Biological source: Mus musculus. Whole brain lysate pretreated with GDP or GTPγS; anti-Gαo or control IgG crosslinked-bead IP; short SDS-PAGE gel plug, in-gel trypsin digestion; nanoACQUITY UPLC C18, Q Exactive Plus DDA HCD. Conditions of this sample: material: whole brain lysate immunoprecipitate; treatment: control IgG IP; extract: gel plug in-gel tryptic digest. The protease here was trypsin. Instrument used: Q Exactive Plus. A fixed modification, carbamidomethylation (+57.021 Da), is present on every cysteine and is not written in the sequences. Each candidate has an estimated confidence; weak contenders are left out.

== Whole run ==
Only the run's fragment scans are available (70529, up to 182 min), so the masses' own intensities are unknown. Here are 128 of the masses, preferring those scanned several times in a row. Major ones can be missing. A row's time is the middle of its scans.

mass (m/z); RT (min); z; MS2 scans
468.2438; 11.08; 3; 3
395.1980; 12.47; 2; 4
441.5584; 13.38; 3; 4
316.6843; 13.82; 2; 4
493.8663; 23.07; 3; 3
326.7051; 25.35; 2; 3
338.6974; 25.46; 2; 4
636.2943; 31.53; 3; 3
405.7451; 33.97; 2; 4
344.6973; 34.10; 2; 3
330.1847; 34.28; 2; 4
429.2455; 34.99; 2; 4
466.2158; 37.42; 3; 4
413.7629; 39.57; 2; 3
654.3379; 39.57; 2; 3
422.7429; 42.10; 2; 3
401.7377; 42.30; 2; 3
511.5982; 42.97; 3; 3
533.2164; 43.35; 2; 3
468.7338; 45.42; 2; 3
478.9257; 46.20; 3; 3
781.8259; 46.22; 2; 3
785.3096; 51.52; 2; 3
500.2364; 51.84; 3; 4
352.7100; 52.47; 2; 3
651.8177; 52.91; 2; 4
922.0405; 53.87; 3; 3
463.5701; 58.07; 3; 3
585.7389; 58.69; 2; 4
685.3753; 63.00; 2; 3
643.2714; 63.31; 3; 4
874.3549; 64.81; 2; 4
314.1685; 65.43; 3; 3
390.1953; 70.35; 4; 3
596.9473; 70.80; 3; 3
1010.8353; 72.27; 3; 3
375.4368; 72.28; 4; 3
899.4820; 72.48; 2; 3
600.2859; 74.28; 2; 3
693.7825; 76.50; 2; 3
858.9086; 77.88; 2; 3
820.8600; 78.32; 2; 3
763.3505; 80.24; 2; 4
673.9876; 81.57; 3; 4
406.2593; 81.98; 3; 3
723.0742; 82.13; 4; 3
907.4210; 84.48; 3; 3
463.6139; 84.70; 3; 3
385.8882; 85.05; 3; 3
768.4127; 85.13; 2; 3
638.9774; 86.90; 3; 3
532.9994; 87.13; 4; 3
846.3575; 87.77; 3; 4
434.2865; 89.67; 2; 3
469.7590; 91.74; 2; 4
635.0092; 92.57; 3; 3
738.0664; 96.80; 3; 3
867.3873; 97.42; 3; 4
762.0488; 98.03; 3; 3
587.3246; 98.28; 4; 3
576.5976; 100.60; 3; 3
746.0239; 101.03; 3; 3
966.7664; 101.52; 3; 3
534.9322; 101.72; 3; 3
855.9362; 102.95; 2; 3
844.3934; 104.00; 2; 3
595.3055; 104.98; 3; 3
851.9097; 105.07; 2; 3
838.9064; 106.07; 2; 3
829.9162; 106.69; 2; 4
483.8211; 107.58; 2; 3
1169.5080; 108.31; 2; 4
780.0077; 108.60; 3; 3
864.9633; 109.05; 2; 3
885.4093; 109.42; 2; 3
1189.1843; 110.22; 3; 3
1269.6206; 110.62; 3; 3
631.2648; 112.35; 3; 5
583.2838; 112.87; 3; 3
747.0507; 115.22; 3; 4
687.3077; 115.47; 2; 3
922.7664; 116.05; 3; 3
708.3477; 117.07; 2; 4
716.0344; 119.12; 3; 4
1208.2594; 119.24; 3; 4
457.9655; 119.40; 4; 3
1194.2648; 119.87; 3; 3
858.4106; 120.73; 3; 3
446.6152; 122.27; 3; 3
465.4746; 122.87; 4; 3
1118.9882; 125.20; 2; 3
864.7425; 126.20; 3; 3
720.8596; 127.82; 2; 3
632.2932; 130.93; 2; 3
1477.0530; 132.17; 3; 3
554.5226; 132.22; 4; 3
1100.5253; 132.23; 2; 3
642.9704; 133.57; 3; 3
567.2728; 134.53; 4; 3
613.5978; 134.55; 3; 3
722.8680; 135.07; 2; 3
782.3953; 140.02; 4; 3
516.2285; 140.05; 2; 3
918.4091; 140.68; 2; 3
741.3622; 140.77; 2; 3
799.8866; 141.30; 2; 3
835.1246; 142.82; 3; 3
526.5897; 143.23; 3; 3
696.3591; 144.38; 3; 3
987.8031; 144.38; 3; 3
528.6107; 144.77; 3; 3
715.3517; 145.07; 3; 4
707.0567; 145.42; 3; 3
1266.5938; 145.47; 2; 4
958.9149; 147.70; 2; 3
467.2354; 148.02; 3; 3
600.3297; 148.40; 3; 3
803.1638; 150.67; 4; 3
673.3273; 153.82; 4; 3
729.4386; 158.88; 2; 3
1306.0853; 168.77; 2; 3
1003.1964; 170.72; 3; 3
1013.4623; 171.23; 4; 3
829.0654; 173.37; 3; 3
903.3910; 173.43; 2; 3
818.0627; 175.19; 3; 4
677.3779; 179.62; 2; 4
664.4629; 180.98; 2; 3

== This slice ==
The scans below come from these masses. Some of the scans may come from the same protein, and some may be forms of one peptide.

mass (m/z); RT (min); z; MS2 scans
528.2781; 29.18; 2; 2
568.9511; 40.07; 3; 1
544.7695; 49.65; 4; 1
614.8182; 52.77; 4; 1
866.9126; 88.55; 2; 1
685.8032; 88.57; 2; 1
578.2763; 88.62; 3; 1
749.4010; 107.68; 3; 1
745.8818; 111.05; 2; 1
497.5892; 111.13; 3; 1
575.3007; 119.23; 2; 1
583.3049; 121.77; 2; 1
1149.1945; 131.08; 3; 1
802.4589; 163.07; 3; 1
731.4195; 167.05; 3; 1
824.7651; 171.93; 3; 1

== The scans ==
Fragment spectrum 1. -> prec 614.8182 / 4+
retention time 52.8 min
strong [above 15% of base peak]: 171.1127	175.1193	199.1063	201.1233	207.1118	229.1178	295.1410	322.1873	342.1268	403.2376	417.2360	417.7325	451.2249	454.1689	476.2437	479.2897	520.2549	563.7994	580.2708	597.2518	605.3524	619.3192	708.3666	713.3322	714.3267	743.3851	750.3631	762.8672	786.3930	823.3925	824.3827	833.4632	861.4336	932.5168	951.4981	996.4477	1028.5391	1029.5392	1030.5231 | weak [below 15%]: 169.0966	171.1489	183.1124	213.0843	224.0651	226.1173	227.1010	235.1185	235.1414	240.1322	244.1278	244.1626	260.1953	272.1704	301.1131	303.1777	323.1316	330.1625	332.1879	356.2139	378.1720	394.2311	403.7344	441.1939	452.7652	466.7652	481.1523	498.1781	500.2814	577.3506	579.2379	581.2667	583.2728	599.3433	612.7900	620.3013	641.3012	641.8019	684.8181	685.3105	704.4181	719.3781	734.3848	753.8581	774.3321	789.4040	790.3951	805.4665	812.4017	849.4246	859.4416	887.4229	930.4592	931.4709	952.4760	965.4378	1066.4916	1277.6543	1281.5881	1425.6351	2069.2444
Best candidate: VETLRPHVVGSGGTDKDKEEFR, secure
From: Serine/threonine-protein kinase MARK2 (Mark2, Q05512)
Fragment matches: 201.1233: a2, 833.4632: b7, 322.1873: y2, 229.1178: b2, 417.2360: b7++, 762.8672: y14++, 713.3322: y13++, 823.3925: y6, 708.3666: y5, 175.1193: y1, 743.3851: y20+++, 580.2708: y4, 932.5168: b8, 951.4981: y7, 476.2437: y7++, 786.3930: y21+++, 451.2249: y3, 1425.6351: y13, 753.8581: y14-H2O++, 599.3433: b5, 466.7652: b8++, 684.8181: y12++, 805.4665: a7, 244.1278: int(DK), 641.8019: y11++ iso1, 226.1173: y3++, 641.3012: y11++, 330.1625: b3, 612.7900: y10++, 1281.5881: y11, 812.4017: y15++, 500.2814: int(ETLR), 235.1185: int(PH)

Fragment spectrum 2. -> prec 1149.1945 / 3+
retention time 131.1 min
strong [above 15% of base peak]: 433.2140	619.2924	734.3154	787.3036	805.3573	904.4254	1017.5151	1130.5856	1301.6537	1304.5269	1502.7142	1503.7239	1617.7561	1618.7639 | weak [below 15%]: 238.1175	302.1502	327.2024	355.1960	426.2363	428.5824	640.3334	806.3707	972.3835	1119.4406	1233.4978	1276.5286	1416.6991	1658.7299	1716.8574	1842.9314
Best candidate: FGSHGEGN[+0.9840]GQFNAPTGVAVDSNGNIIVADWGNSR, probable
From: Tripartite motif-containing protein 3 (Trim3, Q9R1R2)
Fragment matches: 619.2924: y5, 1304.5269: b13, 904.4254: y8, 805.3573: y7, 1017.5151: y9, 1618.7639: y15 iso1, 734.3154: y6, 1301.6537: y12, 1617.7561: y15, 433.2140: y4, 787.3036: b8, 1503.7239: y14 iso1, 1130.5856: y10, 1502.7142: y14, 426.2363: int(PTGVA), 327.2024: int(GVAV), 1658.7299: b17, 972.3835: b10, 1233.4978: b12, 355.1960: int(PTGV), 1276.5286: a13, 1119.4406: b11, 1716.8574: y16

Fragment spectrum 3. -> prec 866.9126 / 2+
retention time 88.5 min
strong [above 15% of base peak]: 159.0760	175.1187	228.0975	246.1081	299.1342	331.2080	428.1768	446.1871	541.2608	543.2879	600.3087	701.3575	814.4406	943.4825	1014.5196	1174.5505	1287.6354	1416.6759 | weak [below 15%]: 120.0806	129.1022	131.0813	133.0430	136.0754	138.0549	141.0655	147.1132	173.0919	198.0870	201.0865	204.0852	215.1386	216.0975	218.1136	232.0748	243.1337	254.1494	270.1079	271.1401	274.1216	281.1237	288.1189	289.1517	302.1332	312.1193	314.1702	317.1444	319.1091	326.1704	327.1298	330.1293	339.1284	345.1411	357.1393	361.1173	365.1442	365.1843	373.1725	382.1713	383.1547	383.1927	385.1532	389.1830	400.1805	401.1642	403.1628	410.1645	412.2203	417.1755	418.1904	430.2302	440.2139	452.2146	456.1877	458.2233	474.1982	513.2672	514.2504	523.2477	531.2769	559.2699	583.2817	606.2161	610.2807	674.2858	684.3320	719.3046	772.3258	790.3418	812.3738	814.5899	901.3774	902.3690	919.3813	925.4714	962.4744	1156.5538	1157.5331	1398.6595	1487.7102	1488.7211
Best candidate: TGSAELCAEITGPDGVR, secure
From: Tripartite motif-containing protein 3 (Trim3, Q9R1R2)
Fragment matches: 1174.5505: y11, 701.3575: y7, 1014.5196: y10, 331.2080: y3, 1287.6354: y12, 600.3087: y6, 814.4406: y8, 943.4825: y9, 428.1768: b5-H2O, 1416.6759: y13, 446.1871: b5, 228.0975: b3-H2O, 299.1342: b4-H2O, 541.2608: b6-H2O, 246.1081: b3, 543.2879: y5, 175.1187: y1, 159.0760: b2, 201.0865: int(AE), 559.2699: b6, 288.1189: int(SAE), 314.1702: int(AEL), 1157.5331: y11-NH3, 317.1444: b4, 919.3813: b9, 1488.7211: y14 iso1, 474.1982: int(AELC), 418.1904: a5, 270.1079: int(GPD), 772.3258: b8-H2O, 901.3774: b9-H2O, 531.2769: a6, 925.4714: y9-H2O, 361.1173: int(CAE), 583.2817: y6-NH3, 198.0870: int(GSA-H2O), 790.3418: b8, 345.1411: int(GSAE), 1487.7102: y14, 327.1298: int(GPDG), 385.1532: int(ELC-H2O), 133.0430: C(cam) immonium, 1398.6595: y13-H2O, 289.1517: a4, 131.0813: a2, 215.1386: int(IT), 243.1337: int(EL), 719.3046: b7, 274.1216: int(LC), 141.0655: b2-H2O, 218.1136: a3, 684.3320: y7-NH3, 173.0919: int(AE-CO), 216.0975: int(GSA), 232.0748: int(CA), 403.1628: int(ELC)

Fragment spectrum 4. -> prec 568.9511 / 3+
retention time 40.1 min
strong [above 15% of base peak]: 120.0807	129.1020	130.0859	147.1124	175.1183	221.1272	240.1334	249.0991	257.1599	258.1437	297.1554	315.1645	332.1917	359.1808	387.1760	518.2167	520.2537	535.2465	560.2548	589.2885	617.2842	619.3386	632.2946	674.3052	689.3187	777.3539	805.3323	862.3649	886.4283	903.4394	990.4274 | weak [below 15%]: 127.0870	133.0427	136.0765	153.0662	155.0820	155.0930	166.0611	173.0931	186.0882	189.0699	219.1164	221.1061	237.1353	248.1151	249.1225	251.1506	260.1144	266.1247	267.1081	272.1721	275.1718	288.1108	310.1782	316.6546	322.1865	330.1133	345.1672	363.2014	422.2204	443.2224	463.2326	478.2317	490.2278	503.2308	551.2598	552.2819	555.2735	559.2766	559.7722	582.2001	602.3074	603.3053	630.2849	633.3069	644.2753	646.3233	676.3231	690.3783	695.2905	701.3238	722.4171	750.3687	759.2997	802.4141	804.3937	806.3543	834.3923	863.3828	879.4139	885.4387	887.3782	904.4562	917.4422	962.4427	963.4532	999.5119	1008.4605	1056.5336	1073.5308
Best candidate: QHRPTPADLGPGDTSR, secure
From: Centrosomal protein of 170 kDa protein B (Cep170b, Q80U49)
Fragment matches: 518.2167: y5-NH3, 689.3187: y7, 632.2946: y6, 535.2465: y5, 249.0991: b2-NH3, 903.4394: b8, 175.1183: y1, 886.4283: b8-NH3, 363.2014: y3, 316.6546: y6++, 443.2224: b8-H2O++, 802.4141: y8, 603.3053: b5-NH3, 917.4422: y9, 248.1151: b2-H2O, 266.1247: b2, 633.3069: y13-H2O++, 602.3074: b5-H2O, 478.2317: y4, 1056.5336: b10-NH3, 885.4387: b8-H2O, 999.5119: b9-NH3, 345.1672: y7++, 422.2204: b3, 1073.5308: b10

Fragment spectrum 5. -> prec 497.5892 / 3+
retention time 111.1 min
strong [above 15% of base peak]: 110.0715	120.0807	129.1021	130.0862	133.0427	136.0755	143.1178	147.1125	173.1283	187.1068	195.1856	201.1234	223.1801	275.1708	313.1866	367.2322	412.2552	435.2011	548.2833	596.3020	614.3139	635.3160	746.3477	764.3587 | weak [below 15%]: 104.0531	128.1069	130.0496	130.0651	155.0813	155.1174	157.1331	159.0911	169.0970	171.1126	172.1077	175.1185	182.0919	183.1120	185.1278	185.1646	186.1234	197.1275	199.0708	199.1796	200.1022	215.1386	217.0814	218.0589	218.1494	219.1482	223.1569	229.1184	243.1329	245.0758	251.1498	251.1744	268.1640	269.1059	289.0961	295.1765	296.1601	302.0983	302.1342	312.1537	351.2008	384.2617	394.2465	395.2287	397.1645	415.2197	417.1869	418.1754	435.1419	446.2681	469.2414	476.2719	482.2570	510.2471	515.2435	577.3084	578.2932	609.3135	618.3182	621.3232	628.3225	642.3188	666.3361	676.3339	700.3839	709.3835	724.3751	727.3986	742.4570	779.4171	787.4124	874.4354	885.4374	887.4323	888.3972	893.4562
Best candidate: QALVSDLESICGAK, secure
From: Tripartite motif-containing protein 3 (Trim3, Q9R1R2)
Fragment matches: 635.3160: y6, 435.2011: y4, 129.1021: y1-H2O, 764.3587: y7, 596.3020: b6-H2O, 313.1866: b3, 548.2833: y5, 275.1708: y3, 147.1125: y1, 746.3477: y7-H2O, 614.3139: b6, 201.1234: y2-NH3, 130.0862: y1-NH3, 133.0427: C(cam) immonium, 412.2552: b4, 187.1068: int(VS), 289.0961: int(CGA), 200.1022: b2, 296.1601: b3-NH3, 395.2287: b4-NH3, 394.2465: b4-H2O, 243.1329: int(LE), 182.0919: b2-H2O, 709.3835: b7-H2O, 215.1386: int(LE-CO), 218.0589: int(CG), 218.1494: y2, 172.1077: a2, 185.1278: int(AL), 199.0708: int(ES-H2O), 295.1765: b3-H2O, 302.1342: int(VSD), 384.2617: a4, 482.2570: b5-NH3, 418.1754: y4-NH3, 415.2197: int(LVSD), 157.1331: int(AL-CO), 727.3986: b7, 217.0814: int(ES), 229.1184: int(DL), 169.0970: int(VS-H2O)

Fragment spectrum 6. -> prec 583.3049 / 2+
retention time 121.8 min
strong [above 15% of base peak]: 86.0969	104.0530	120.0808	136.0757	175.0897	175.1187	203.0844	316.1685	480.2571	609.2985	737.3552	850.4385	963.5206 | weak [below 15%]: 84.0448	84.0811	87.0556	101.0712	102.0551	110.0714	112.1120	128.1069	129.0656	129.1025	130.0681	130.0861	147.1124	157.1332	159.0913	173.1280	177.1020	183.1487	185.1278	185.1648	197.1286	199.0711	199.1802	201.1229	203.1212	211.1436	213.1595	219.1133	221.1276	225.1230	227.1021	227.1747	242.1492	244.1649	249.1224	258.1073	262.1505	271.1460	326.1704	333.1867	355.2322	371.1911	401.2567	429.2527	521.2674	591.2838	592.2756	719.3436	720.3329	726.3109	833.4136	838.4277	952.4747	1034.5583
Best candidate: MALLQEFASR, secure
From: Centrosomal protein of 170 kDa protein B (Cep170b, Q80U49)
Fragment matches: 86.0969: L/I immonium, 203.0844: b2, 737.3552: y6, 850.4385: y7, 316.1685: b3, 175.0897: a2, 609.2985: y5, 120.0808: F immonium, 963.5206: y8, 104.0530: M immonium, 480.2571: y4, 175.1187: y1, 84.0448: E-H2O immonium, 199.1802: int(LL-CO), 720.3329: y6-NH3, 101.0712: Q immonium, 1034.5583: y9, 102.0551: E immonium, 242.1492: int(LQ), 719.3436: y6-H2O, 333.1867: y3, 262.1505: y2, 185.1278: int(AL), 157.1332: int(AL-CO), 227.1747: int(LL), 591.2838: y5-H2O, 355.2322: int(LLQ), 429.2527: b4, 833.4136: b7, 592.2756: y5-NH3, 401.2567: a4, 371.1911: int(LQE), 258.1073: int(QE), 219.1133: int(FA)

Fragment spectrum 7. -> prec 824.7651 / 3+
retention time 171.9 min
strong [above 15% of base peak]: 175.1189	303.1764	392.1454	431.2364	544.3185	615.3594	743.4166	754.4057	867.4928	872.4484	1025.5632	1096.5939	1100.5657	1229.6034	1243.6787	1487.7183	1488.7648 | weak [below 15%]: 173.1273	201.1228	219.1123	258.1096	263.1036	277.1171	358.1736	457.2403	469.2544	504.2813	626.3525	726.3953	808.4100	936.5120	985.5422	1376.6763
Best candidate: [+42.0106]-KAEALAQISAAFEDLEQALQQR, favoured
From: Tripartite motif-containing protein 3 (Trim3, Q9R1R2), if the peptide is right
Fragment matches: 431.2364: y3, 615.3594: y5, 743.4166: y6, 872.4484: y7, 303.1764: y2, 1100.5657: y9, 754.4057: b7, 1096.5939: b11, 544.3185: y4, 867.4928: b8, 392.1454: int(FED), 1487.7183: b14, 175.1189: y1, 1025.5632: b10, 1229.6034: y10, 1243.6787: b12, 985.5422: y8, 173.1273: int(IS-CO), 936.5120: b9-H2O, 201.1228: int(IS), 726.3953: y6-NH3, 1376.6763: y11, 504.2813: b10-H2O++, 219.1123: int(AF), 626.3525: b6, 277.1171: int(FE), 258.1096: int(EQ), 469.2544: b9-NH3++

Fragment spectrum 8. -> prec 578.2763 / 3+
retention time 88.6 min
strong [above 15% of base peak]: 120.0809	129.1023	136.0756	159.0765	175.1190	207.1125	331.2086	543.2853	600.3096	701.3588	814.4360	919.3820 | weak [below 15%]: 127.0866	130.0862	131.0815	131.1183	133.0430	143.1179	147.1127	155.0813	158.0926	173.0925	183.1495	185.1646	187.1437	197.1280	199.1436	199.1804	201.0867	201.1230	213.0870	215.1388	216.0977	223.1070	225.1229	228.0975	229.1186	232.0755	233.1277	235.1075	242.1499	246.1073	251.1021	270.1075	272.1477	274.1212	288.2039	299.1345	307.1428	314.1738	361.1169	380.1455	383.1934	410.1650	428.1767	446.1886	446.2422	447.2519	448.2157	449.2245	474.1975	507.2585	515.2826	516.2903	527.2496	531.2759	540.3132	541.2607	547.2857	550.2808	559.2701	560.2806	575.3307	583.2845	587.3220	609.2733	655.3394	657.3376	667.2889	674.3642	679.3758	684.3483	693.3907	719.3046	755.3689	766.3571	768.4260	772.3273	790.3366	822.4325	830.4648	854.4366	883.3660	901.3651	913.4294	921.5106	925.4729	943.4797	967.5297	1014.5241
Same neutral mass as scan 3, at another charge and at about the same time. The peaks in common include scan 3's y1, y3, y5, y6, y7, y8, y9 and y10.
Best candidate: TGSAELCAEITGPDGVR, secure
From: Tripartite motif-containing protein 3 (Trim3, Q9R1R2)
Fragment matches: 701.3588: y7, 600.3096: y6, 331.2086: y3, 543.2853: y5, 175.1190: y1, 814.4360: y8, 159.0765: b2, 919.3820: b9, 272.1477: y5++, 133.0430: C(cam) immonium, 201.0867: int(AE), 361.1169: int(CAE), 446.2422: y4, 428.1767: b5-H2O, 901.3651: b9-H2O, 790.3366: b8, 943.4797: y9, 559.2701: b6, 541.2607: b6-H2O, 215.1388: int(IT), 446.1886: b5, 772.3273: b8-H2O, 197.1280: int(IT-H2O), 131.0815: a2, 187.1437: int(IT-CO), 232.0755: int(CA), 299.1345: b4-H2O, 270.1075: int(GPD), 274.1212: int(LC), 1014.5241: y10, 228.0975: b3-H2O, 583.2845: y6-NH3, 173.0925: int(AE-CO), 719.3046: b7, 127.0866: int(GP-CO), 925.4729: y9-H2O, 213.0870: int(PD), 158.0926: y1-NH3, 155.0813: int(GP), 531.2759: a6, 216.0977: int(GSA), 246.1073: b3

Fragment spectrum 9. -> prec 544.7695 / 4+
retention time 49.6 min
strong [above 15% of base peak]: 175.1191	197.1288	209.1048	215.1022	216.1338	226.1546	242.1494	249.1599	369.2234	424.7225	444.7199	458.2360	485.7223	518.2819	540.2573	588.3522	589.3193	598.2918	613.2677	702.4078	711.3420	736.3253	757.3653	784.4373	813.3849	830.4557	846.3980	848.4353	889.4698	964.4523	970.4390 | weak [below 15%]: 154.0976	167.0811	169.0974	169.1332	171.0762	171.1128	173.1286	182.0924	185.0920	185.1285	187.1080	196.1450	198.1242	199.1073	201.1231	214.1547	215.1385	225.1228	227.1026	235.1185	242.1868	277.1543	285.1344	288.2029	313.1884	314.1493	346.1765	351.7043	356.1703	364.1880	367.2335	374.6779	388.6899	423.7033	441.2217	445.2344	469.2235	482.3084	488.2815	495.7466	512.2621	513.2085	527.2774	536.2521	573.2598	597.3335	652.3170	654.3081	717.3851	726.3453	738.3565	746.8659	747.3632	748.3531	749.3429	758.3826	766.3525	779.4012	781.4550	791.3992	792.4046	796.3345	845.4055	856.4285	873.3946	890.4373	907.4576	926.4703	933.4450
Best candidate: SKPSFHAPEPKPHYDPADR, secure
From: Mitogen-activated protein kinase kinase kinase kinase 4 (Map4k4, P97820)
Fragment matches: 458.2360: y4, 175.1191: y1, 970.4390: y8, 540.2573: int(PSFHA), 485.7223: y8++, 736.3253: y6, 216.1338: b2, 711.3420: y12++, 598.2918: y10++, 964.4523: b9-NH3, 738.3565: b7-NH3, 199.1073: b2-NH3, 654.3081: y17+++, 747.3632: y13++ iso1, 746.8659: y13++, 198.1242: b2-H2O, 573.2598: y5, 356.1703: int(FHA), 873.3946: y7, 513.2085: int(PHYD), 313.1884: b3

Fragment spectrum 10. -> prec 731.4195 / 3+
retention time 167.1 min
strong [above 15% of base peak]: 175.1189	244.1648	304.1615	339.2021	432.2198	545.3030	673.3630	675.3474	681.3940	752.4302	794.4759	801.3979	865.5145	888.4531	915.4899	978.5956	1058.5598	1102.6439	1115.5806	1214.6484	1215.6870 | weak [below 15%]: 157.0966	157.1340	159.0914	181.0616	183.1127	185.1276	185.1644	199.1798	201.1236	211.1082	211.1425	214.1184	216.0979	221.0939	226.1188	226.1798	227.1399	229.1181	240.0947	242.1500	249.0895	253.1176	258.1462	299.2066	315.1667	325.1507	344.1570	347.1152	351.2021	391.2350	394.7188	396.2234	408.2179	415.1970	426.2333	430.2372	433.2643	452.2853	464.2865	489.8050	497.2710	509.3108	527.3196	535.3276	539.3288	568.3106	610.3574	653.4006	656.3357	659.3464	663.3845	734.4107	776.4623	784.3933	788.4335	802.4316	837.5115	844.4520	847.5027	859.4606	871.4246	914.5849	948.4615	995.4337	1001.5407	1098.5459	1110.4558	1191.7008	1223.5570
Best candidate: LPQLSAAIALVGGISQQLQER, secure
From: Tripartite motif-containing protein 3 (Trim3, Q9R1R2)
Fragment matches: 1115.5806: y10, 888.4531: y7, 865.5145: b9, 681.3940: b7, 794.4759: b8, 432.2198: y3, 1058.5598: y9, 673.3630: y5, 175.1189: y1, 978.5956: b10, 545.3030: y4, 1214.6484: y11, 304.1615: y2, 339.2021: b3, 216.0979: int(SQ), 226.1188: int(PQ), 847.5027: b9-H2O, 568.3106: int(PQLSAA), 656.3357: y5-NH3, 1098.5459: y10-NH3, 784.3933: y6-NH3, 610.3574: b6, 315.1667: int(GGIS), 871.4246: y7-NH3, 1001.5407: y8, 157.1340: int(AI-CO), 497.2710: int(PQLSA), 426.2333: int(PQLS), 242.1500: int(QL), 201.1236: int(LS), 663.3845: b7-H2O, 185.1276: int(AI), 452.2853: b4, 214.1184: int(VGG), 344.1570: int(SQQ), 776.4623: b8-H2O, 211.1425: b2, 1191.7008: b13, 653.4006: a7, 183.1127: int(LS-H2O), 258.1462: int(GIS), 157.0966: int(VG), 415.1970: y3-NH3

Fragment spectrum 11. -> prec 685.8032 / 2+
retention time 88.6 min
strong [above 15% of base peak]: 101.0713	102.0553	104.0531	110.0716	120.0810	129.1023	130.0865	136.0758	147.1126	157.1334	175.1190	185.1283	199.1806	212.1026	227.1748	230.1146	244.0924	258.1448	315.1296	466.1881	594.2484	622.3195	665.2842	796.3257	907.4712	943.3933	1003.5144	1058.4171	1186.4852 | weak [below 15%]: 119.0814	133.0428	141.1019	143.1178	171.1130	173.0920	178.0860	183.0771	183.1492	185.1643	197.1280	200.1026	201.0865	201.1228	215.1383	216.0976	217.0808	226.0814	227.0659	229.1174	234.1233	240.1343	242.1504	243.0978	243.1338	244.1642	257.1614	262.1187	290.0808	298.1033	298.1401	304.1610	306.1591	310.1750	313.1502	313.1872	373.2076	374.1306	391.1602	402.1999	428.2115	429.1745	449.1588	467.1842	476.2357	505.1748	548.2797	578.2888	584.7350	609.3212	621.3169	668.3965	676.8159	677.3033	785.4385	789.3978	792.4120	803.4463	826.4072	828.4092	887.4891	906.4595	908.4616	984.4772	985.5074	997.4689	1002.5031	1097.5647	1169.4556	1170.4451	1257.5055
Best candidate: LAQDFMAQCMR, secure
From: Centrosomal protein of 170 kDa protein B (Cep170b, Q80U49)
Fragment matches: 665.2842: y5, 1058.4171: y8, 796.3257: y6, 943.3933: y7, 101.0713: Q immonium, 175.1190: y1, 594.2484: y4, 120.0810: F immonium, 157.1334: a2, 185.1283: b2, 104.0531: M immonium, 466.1881: y3, 315.1296: int(AQD), 1186.4852: y9, 391.1602: int(QDF), 1169.4556: y9-NH3, 313.1872: b3, 306.1591: y2, 428.2115: b4, 584.7350: y9-H2O++, 1257.5055: y10, 133.0428: C(cam) immonium, 449.1588: y3-NH3

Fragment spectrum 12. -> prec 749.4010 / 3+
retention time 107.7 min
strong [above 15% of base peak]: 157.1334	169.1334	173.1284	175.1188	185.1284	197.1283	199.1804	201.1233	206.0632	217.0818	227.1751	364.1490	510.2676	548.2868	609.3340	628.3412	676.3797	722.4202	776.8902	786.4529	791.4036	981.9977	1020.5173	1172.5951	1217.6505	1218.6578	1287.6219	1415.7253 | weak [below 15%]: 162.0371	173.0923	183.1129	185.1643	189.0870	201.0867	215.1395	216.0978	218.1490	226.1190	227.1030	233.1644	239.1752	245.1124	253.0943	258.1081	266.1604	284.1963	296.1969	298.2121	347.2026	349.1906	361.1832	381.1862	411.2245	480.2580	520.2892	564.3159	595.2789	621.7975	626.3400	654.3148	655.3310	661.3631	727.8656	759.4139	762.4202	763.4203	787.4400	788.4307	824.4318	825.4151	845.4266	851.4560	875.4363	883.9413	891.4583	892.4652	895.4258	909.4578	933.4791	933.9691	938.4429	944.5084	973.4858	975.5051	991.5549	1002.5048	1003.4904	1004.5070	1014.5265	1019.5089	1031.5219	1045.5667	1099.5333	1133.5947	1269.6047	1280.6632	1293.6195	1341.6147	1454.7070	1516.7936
Best candidate: LAVPVVDHKN[+0.9840]GTYELVYTAR, secure
From: Tripartite motif-containing protein 3 (Trim3, Q9R1R2)
Fragment matches: 185.1284: b2, 1287.6219: y11, 609.3340: y5, 510.2676: y4, 981.9977: y17++, 175.1188: y1, 157.1334: a2, 1172.5951: y10, 676.3797: int(PVVDHK), 722.4202: y6, 776.8902: y13++, 1415.7253: y12, 851.4560: y7, 883.9413: y15++, 347.2026: y3, 411.2245: int(PVVD), 1269.6047: y11-H2O, 933.4791: y16++, 284.1963: b3, 480.2580: int(VDHK), 381.1862: int(DHK), 973.4858: y17-NH3++, 1014.5265: y8, 296.1969: int(VPV)

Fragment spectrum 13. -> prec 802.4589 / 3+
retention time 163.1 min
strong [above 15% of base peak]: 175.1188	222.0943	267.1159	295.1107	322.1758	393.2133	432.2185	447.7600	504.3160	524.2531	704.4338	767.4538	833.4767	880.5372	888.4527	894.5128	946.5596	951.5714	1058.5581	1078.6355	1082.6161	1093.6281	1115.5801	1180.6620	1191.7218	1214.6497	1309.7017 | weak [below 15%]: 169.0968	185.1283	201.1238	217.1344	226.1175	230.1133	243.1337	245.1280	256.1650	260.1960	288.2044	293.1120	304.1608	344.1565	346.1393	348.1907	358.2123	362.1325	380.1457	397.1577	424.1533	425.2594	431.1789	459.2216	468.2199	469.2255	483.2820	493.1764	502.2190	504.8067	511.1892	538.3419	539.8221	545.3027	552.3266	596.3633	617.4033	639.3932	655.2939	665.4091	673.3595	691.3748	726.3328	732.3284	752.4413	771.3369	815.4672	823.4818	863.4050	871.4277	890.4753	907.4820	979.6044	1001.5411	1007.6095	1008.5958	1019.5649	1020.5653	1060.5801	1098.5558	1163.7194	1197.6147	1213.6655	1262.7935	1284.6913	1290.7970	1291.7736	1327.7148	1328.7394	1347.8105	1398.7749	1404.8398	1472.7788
Relative to scan 10, this peptide measures about 213.12 Da heavier. Shared peaks include scan 10's y3, y4, y5, y7, y8, y9, y10 and y11. Moved by the same mass: that scan's b3 to 552.3266 (b5 here), b4 to 665.4091 (b6 here), b6 to 823.4818 (b8 here), b7 to 894.5128 (b9 here), b8 to 1007.6095 (b10 here).
Best candidate: GRLPQLSAAIALVGGISQQLQER, secure
From: Tripartite motif-containing protein 3 (Trim3, Q9R1R2)
Fragment matches: 1115.5801: y10, 888.4527: y7, 1058.5581: y9, 1078.6355: b11, 894.5128: b9, 1214.6497: y11, 175.1188: y1, 1191.7218: b12, 432.2185: y3, 447.7600: b9++, 539.8221: b11++, 545.3027: y4, 304.1608: y2, 1098.5558: y10-NH3, 1001.5411: y8, 673.3595: y5, 1007.6095: b10, 1290.7970: b13, 1404.8398: b15, 1327.7148: y12, 691.3748: y13-NH3++, 552.3266: b5, 596.3633: b12++, 1163.7194: a12, 256.1650: int(AAI), 1347.8105: b14, 979.6044: a10, 1262.7935: a13, 1398.7749: y13, 871.4277: y7-NH3, 665.4091: b6, 823.4818: b8, 344.1565: int(SQQ), 230.1133: int(SAA), 752.4413: b7, 1197.6147: y11-NH3

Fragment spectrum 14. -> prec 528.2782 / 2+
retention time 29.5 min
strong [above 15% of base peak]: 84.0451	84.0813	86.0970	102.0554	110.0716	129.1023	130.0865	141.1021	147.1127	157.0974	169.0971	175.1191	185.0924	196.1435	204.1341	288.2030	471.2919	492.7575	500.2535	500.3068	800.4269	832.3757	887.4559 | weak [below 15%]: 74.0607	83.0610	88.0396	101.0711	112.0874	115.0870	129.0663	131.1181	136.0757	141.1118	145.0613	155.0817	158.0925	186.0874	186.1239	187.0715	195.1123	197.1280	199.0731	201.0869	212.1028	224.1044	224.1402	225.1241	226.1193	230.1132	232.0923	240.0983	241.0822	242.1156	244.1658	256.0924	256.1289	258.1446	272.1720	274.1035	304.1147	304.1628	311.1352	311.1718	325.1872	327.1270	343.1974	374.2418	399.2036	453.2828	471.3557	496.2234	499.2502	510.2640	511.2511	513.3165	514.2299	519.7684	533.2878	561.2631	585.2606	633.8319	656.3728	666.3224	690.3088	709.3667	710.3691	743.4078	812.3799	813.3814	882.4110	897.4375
Best candidate: APSGSGQPGLGK, secure
From: Centrosomal protein of 170 kDa protein B (Cep170b, Q80U49)
Fragment matches: 471.2919: y5, 887.4559: y10, 86.0970: L/I immonium, 141.1021: a2, 129.1023: y1-H2O, 84.0813: K-NH3 immonium, 169.0971: b2, 800.4269: y9, 147.1127: y1, 492.7575: y11++, 204.1341: y2, 185.0924: int(PS), 130.0865: y1-NH3, 157.0974: int(PS-CO), 84.0451: Q-NH3 immonium, 656.3728: y7, 743.4078: y8, 101.0711: Q immonium, 186.1239: y2-H2O, 256.1289: b3, 158.0925: int(GQ-CO), 519.7684: precursor-NH3++, 186.0874: int(GQ), 155.0817: int(PG), 374.2418: y4, 585.2606: b7, 226.1193: int(QP), 242.1156: int(PSG), 145.0613: int(SG), 224.1044: int(PSG-H2O), 325.1872: int(PGLG), 232.0923: int(SGS)

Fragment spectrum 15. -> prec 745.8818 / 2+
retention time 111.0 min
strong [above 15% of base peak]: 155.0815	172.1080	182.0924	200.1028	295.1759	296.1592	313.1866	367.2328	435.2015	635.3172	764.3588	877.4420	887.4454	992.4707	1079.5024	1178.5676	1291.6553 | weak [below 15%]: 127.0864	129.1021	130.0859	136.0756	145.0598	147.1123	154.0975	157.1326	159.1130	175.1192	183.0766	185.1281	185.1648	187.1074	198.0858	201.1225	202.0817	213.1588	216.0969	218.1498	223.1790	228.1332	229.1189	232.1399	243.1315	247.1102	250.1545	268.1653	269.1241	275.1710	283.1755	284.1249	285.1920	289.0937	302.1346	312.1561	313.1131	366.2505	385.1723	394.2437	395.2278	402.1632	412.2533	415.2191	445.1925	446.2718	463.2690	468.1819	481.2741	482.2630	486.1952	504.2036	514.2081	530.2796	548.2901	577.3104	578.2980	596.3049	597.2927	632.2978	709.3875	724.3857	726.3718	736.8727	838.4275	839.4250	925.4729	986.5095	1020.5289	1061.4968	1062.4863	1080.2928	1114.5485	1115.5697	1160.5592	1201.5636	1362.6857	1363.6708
Same neutral mass as scan 5, at another charge and at about the same time. Shared peaks include that scan's b4, y1, y2, y3, y4, y5, y6 and y7.
Best candidate: QALVSDLESICGAK, secure
From: Tripartite motif-containing protein 3 (Trim3, Q9R1R2)
Fragment matches: 1079.5024: y10, 313.1866: b3, 435.2015: y4, 200.1028: b2, 1178.5676: y11, 635.3172: y6, 182.0924: b2-H2O, 764.3588: y7, 877.4420: y8, 992.4707: y9, 172.1080: a2, 1291.6553: y12, 296.1592: b3-NH3, 295.1759: b3-H2O, 185.1648: int(LV-CO), 395.2278: b4-NH3, 275.1710: y3, 736.8727: precursor-H2O++, 129.1021: y1-H2O, 548.2901: y5, 394.2437: b4-H2O, 147.1123: y1, 596.3049: b6-H2O, 183.0766: b2-NH3, 130.0859: y1-NH3, 285.1920: a3, 187.1074: int(VS), 218.1498: y2, 597.2927: b6-NH3, 289.0937: int(CGA), 185.1281: int(AL), 1061.4968: y10-H2O, 445.1925: int(SDLE), 709.3875: b7-H2O, 412.2533: b4, 482.2630: b5-NH3, 1362.6857: y13, 481.2741: b5-H2O, 201.1225: y2-NH3, 302.1346: int(VSD), 213.1588: int(LV), 415.2191: int(LVSD), 838.4275: b8-H2O, 1160.5592: y11-H2O, 229.1189: int(DL), 284.1249: int(VSD-H2O), 159.1130: int(VS-CO), 243.1315: int(LE), 157.1326: int(AL-CO)

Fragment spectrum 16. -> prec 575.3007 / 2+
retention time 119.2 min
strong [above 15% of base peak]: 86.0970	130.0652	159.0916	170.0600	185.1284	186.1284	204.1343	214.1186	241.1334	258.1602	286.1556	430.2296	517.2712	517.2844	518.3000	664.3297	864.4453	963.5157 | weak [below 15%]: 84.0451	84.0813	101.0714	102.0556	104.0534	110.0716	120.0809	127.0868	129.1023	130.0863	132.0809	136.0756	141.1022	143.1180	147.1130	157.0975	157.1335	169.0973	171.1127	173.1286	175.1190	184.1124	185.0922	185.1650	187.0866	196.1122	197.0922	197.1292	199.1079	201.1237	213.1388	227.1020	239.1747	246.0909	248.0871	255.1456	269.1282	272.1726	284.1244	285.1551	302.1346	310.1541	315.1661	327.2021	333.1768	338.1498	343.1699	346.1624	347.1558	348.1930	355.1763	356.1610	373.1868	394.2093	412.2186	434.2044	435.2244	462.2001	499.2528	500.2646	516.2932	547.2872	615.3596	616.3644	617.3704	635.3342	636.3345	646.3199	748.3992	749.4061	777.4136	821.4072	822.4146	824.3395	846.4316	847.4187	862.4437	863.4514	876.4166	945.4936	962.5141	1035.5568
Best candidate: WVSIFSPEGK, secure
From: Tripartite motif-containing protein 3 (Trim3, Q9R1R2)
Fragment matches: 258.1602: a2, 864.4453: y8, 430.2296: y4, 86.0970: L/I immonium, 159.0916: W immonium, 664.3297: y6, 286.1556: b2, 204.1343: y2, 963.5157: y9, 129.1023: y1-H2O, 120.0809: F immonium, 777.4136: y7, 227.1020: int(PE), 355.1763: b3-H2O, 412.2186: y4-H2O, 373.1868: b3, 173.1286: int(SI-CO), 84.0813: K-NH3 immonium, 201.1237: int(SI), 499.2528: y5-H2O, 147.1130: y1, 84.0451: E-H2O immonium, 846.4316: y8-H2O, 348.1930: int(SIF), 130.0863: y1-NH3, 102.0556: E immonium, 646.3199: y6-H2O, 333.1768: y3, 435.2244: int(SIFS), 315.1661: y3-H2O, 284.1244: int(PEG), 199.1079: int(PE-CO), 847.4187: y8-NH3, 157.0975: int(SP-CO), 185.0922: int(SP)

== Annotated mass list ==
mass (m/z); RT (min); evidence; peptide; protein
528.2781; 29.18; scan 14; APSGSGQPGLGK; Cep170b
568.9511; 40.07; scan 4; QHRPTPADLGPGDTSR; Cep170b
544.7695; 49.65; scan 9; SKPSFHAPEPKPHYDPADR; Map4k4
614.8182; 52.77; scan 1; VETLRPHVVGSGGTDKDKEEFR; Mark2
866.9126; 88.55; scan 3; TGSAELCAEITGPDGVR; Trim3
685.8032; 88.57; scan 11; LAQDFMAQCMR; Cep170b
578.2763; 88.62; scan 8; TGSAELCAEITGPDGVR; Trim3
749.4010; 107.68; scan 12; LAVPVVDHKN[+0.9840]GTYELVYTAR; Trim3
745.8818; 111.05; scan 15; QALVSDLESICGAK; Trim3
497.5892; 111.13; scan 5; QALVSDLESICGAK; Trim3
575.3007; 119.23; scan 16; WVSIFSPEGK; Trim3
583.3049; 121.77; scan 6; MALLQEFASR; Cep170b
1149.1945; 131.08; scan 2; FGSHGEGN[+0.9840]GQFNAPTGVAVDSNGNIIVADWGNSR; Trim3
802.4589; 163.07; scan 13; GRLPQLSAAIALVGGISQQLQER; Trim3
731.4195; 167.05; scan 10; LPQLSAAIALVGGISQQLQER; Trim3
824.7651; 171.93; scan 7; [+42.0106]-KAEALAQISAAFEDLEQALQQR (uncertain); Trim3, if the peptide is right

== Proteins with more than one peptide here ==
- Scans 2, 3, 5, 8, 10, 12, 13, 15 and 16: 7 peptides of Tripartite motif-containing protein 3 (Trim3, Q9R1R2). These scans cover residues 171-193, 217-230, 357-393, 556-565 and 659-692 of its 744 residues. Scan 7 may belong here too.
- Scans 4, 6, 11 and 14: 4 peptides of Centrosomal protein of 170 kDa protein B (Cep170b, Q80U49). These scans cover residues 497-507, 626-635, 1004-1019 and 1512-1523 of its 1574 residues.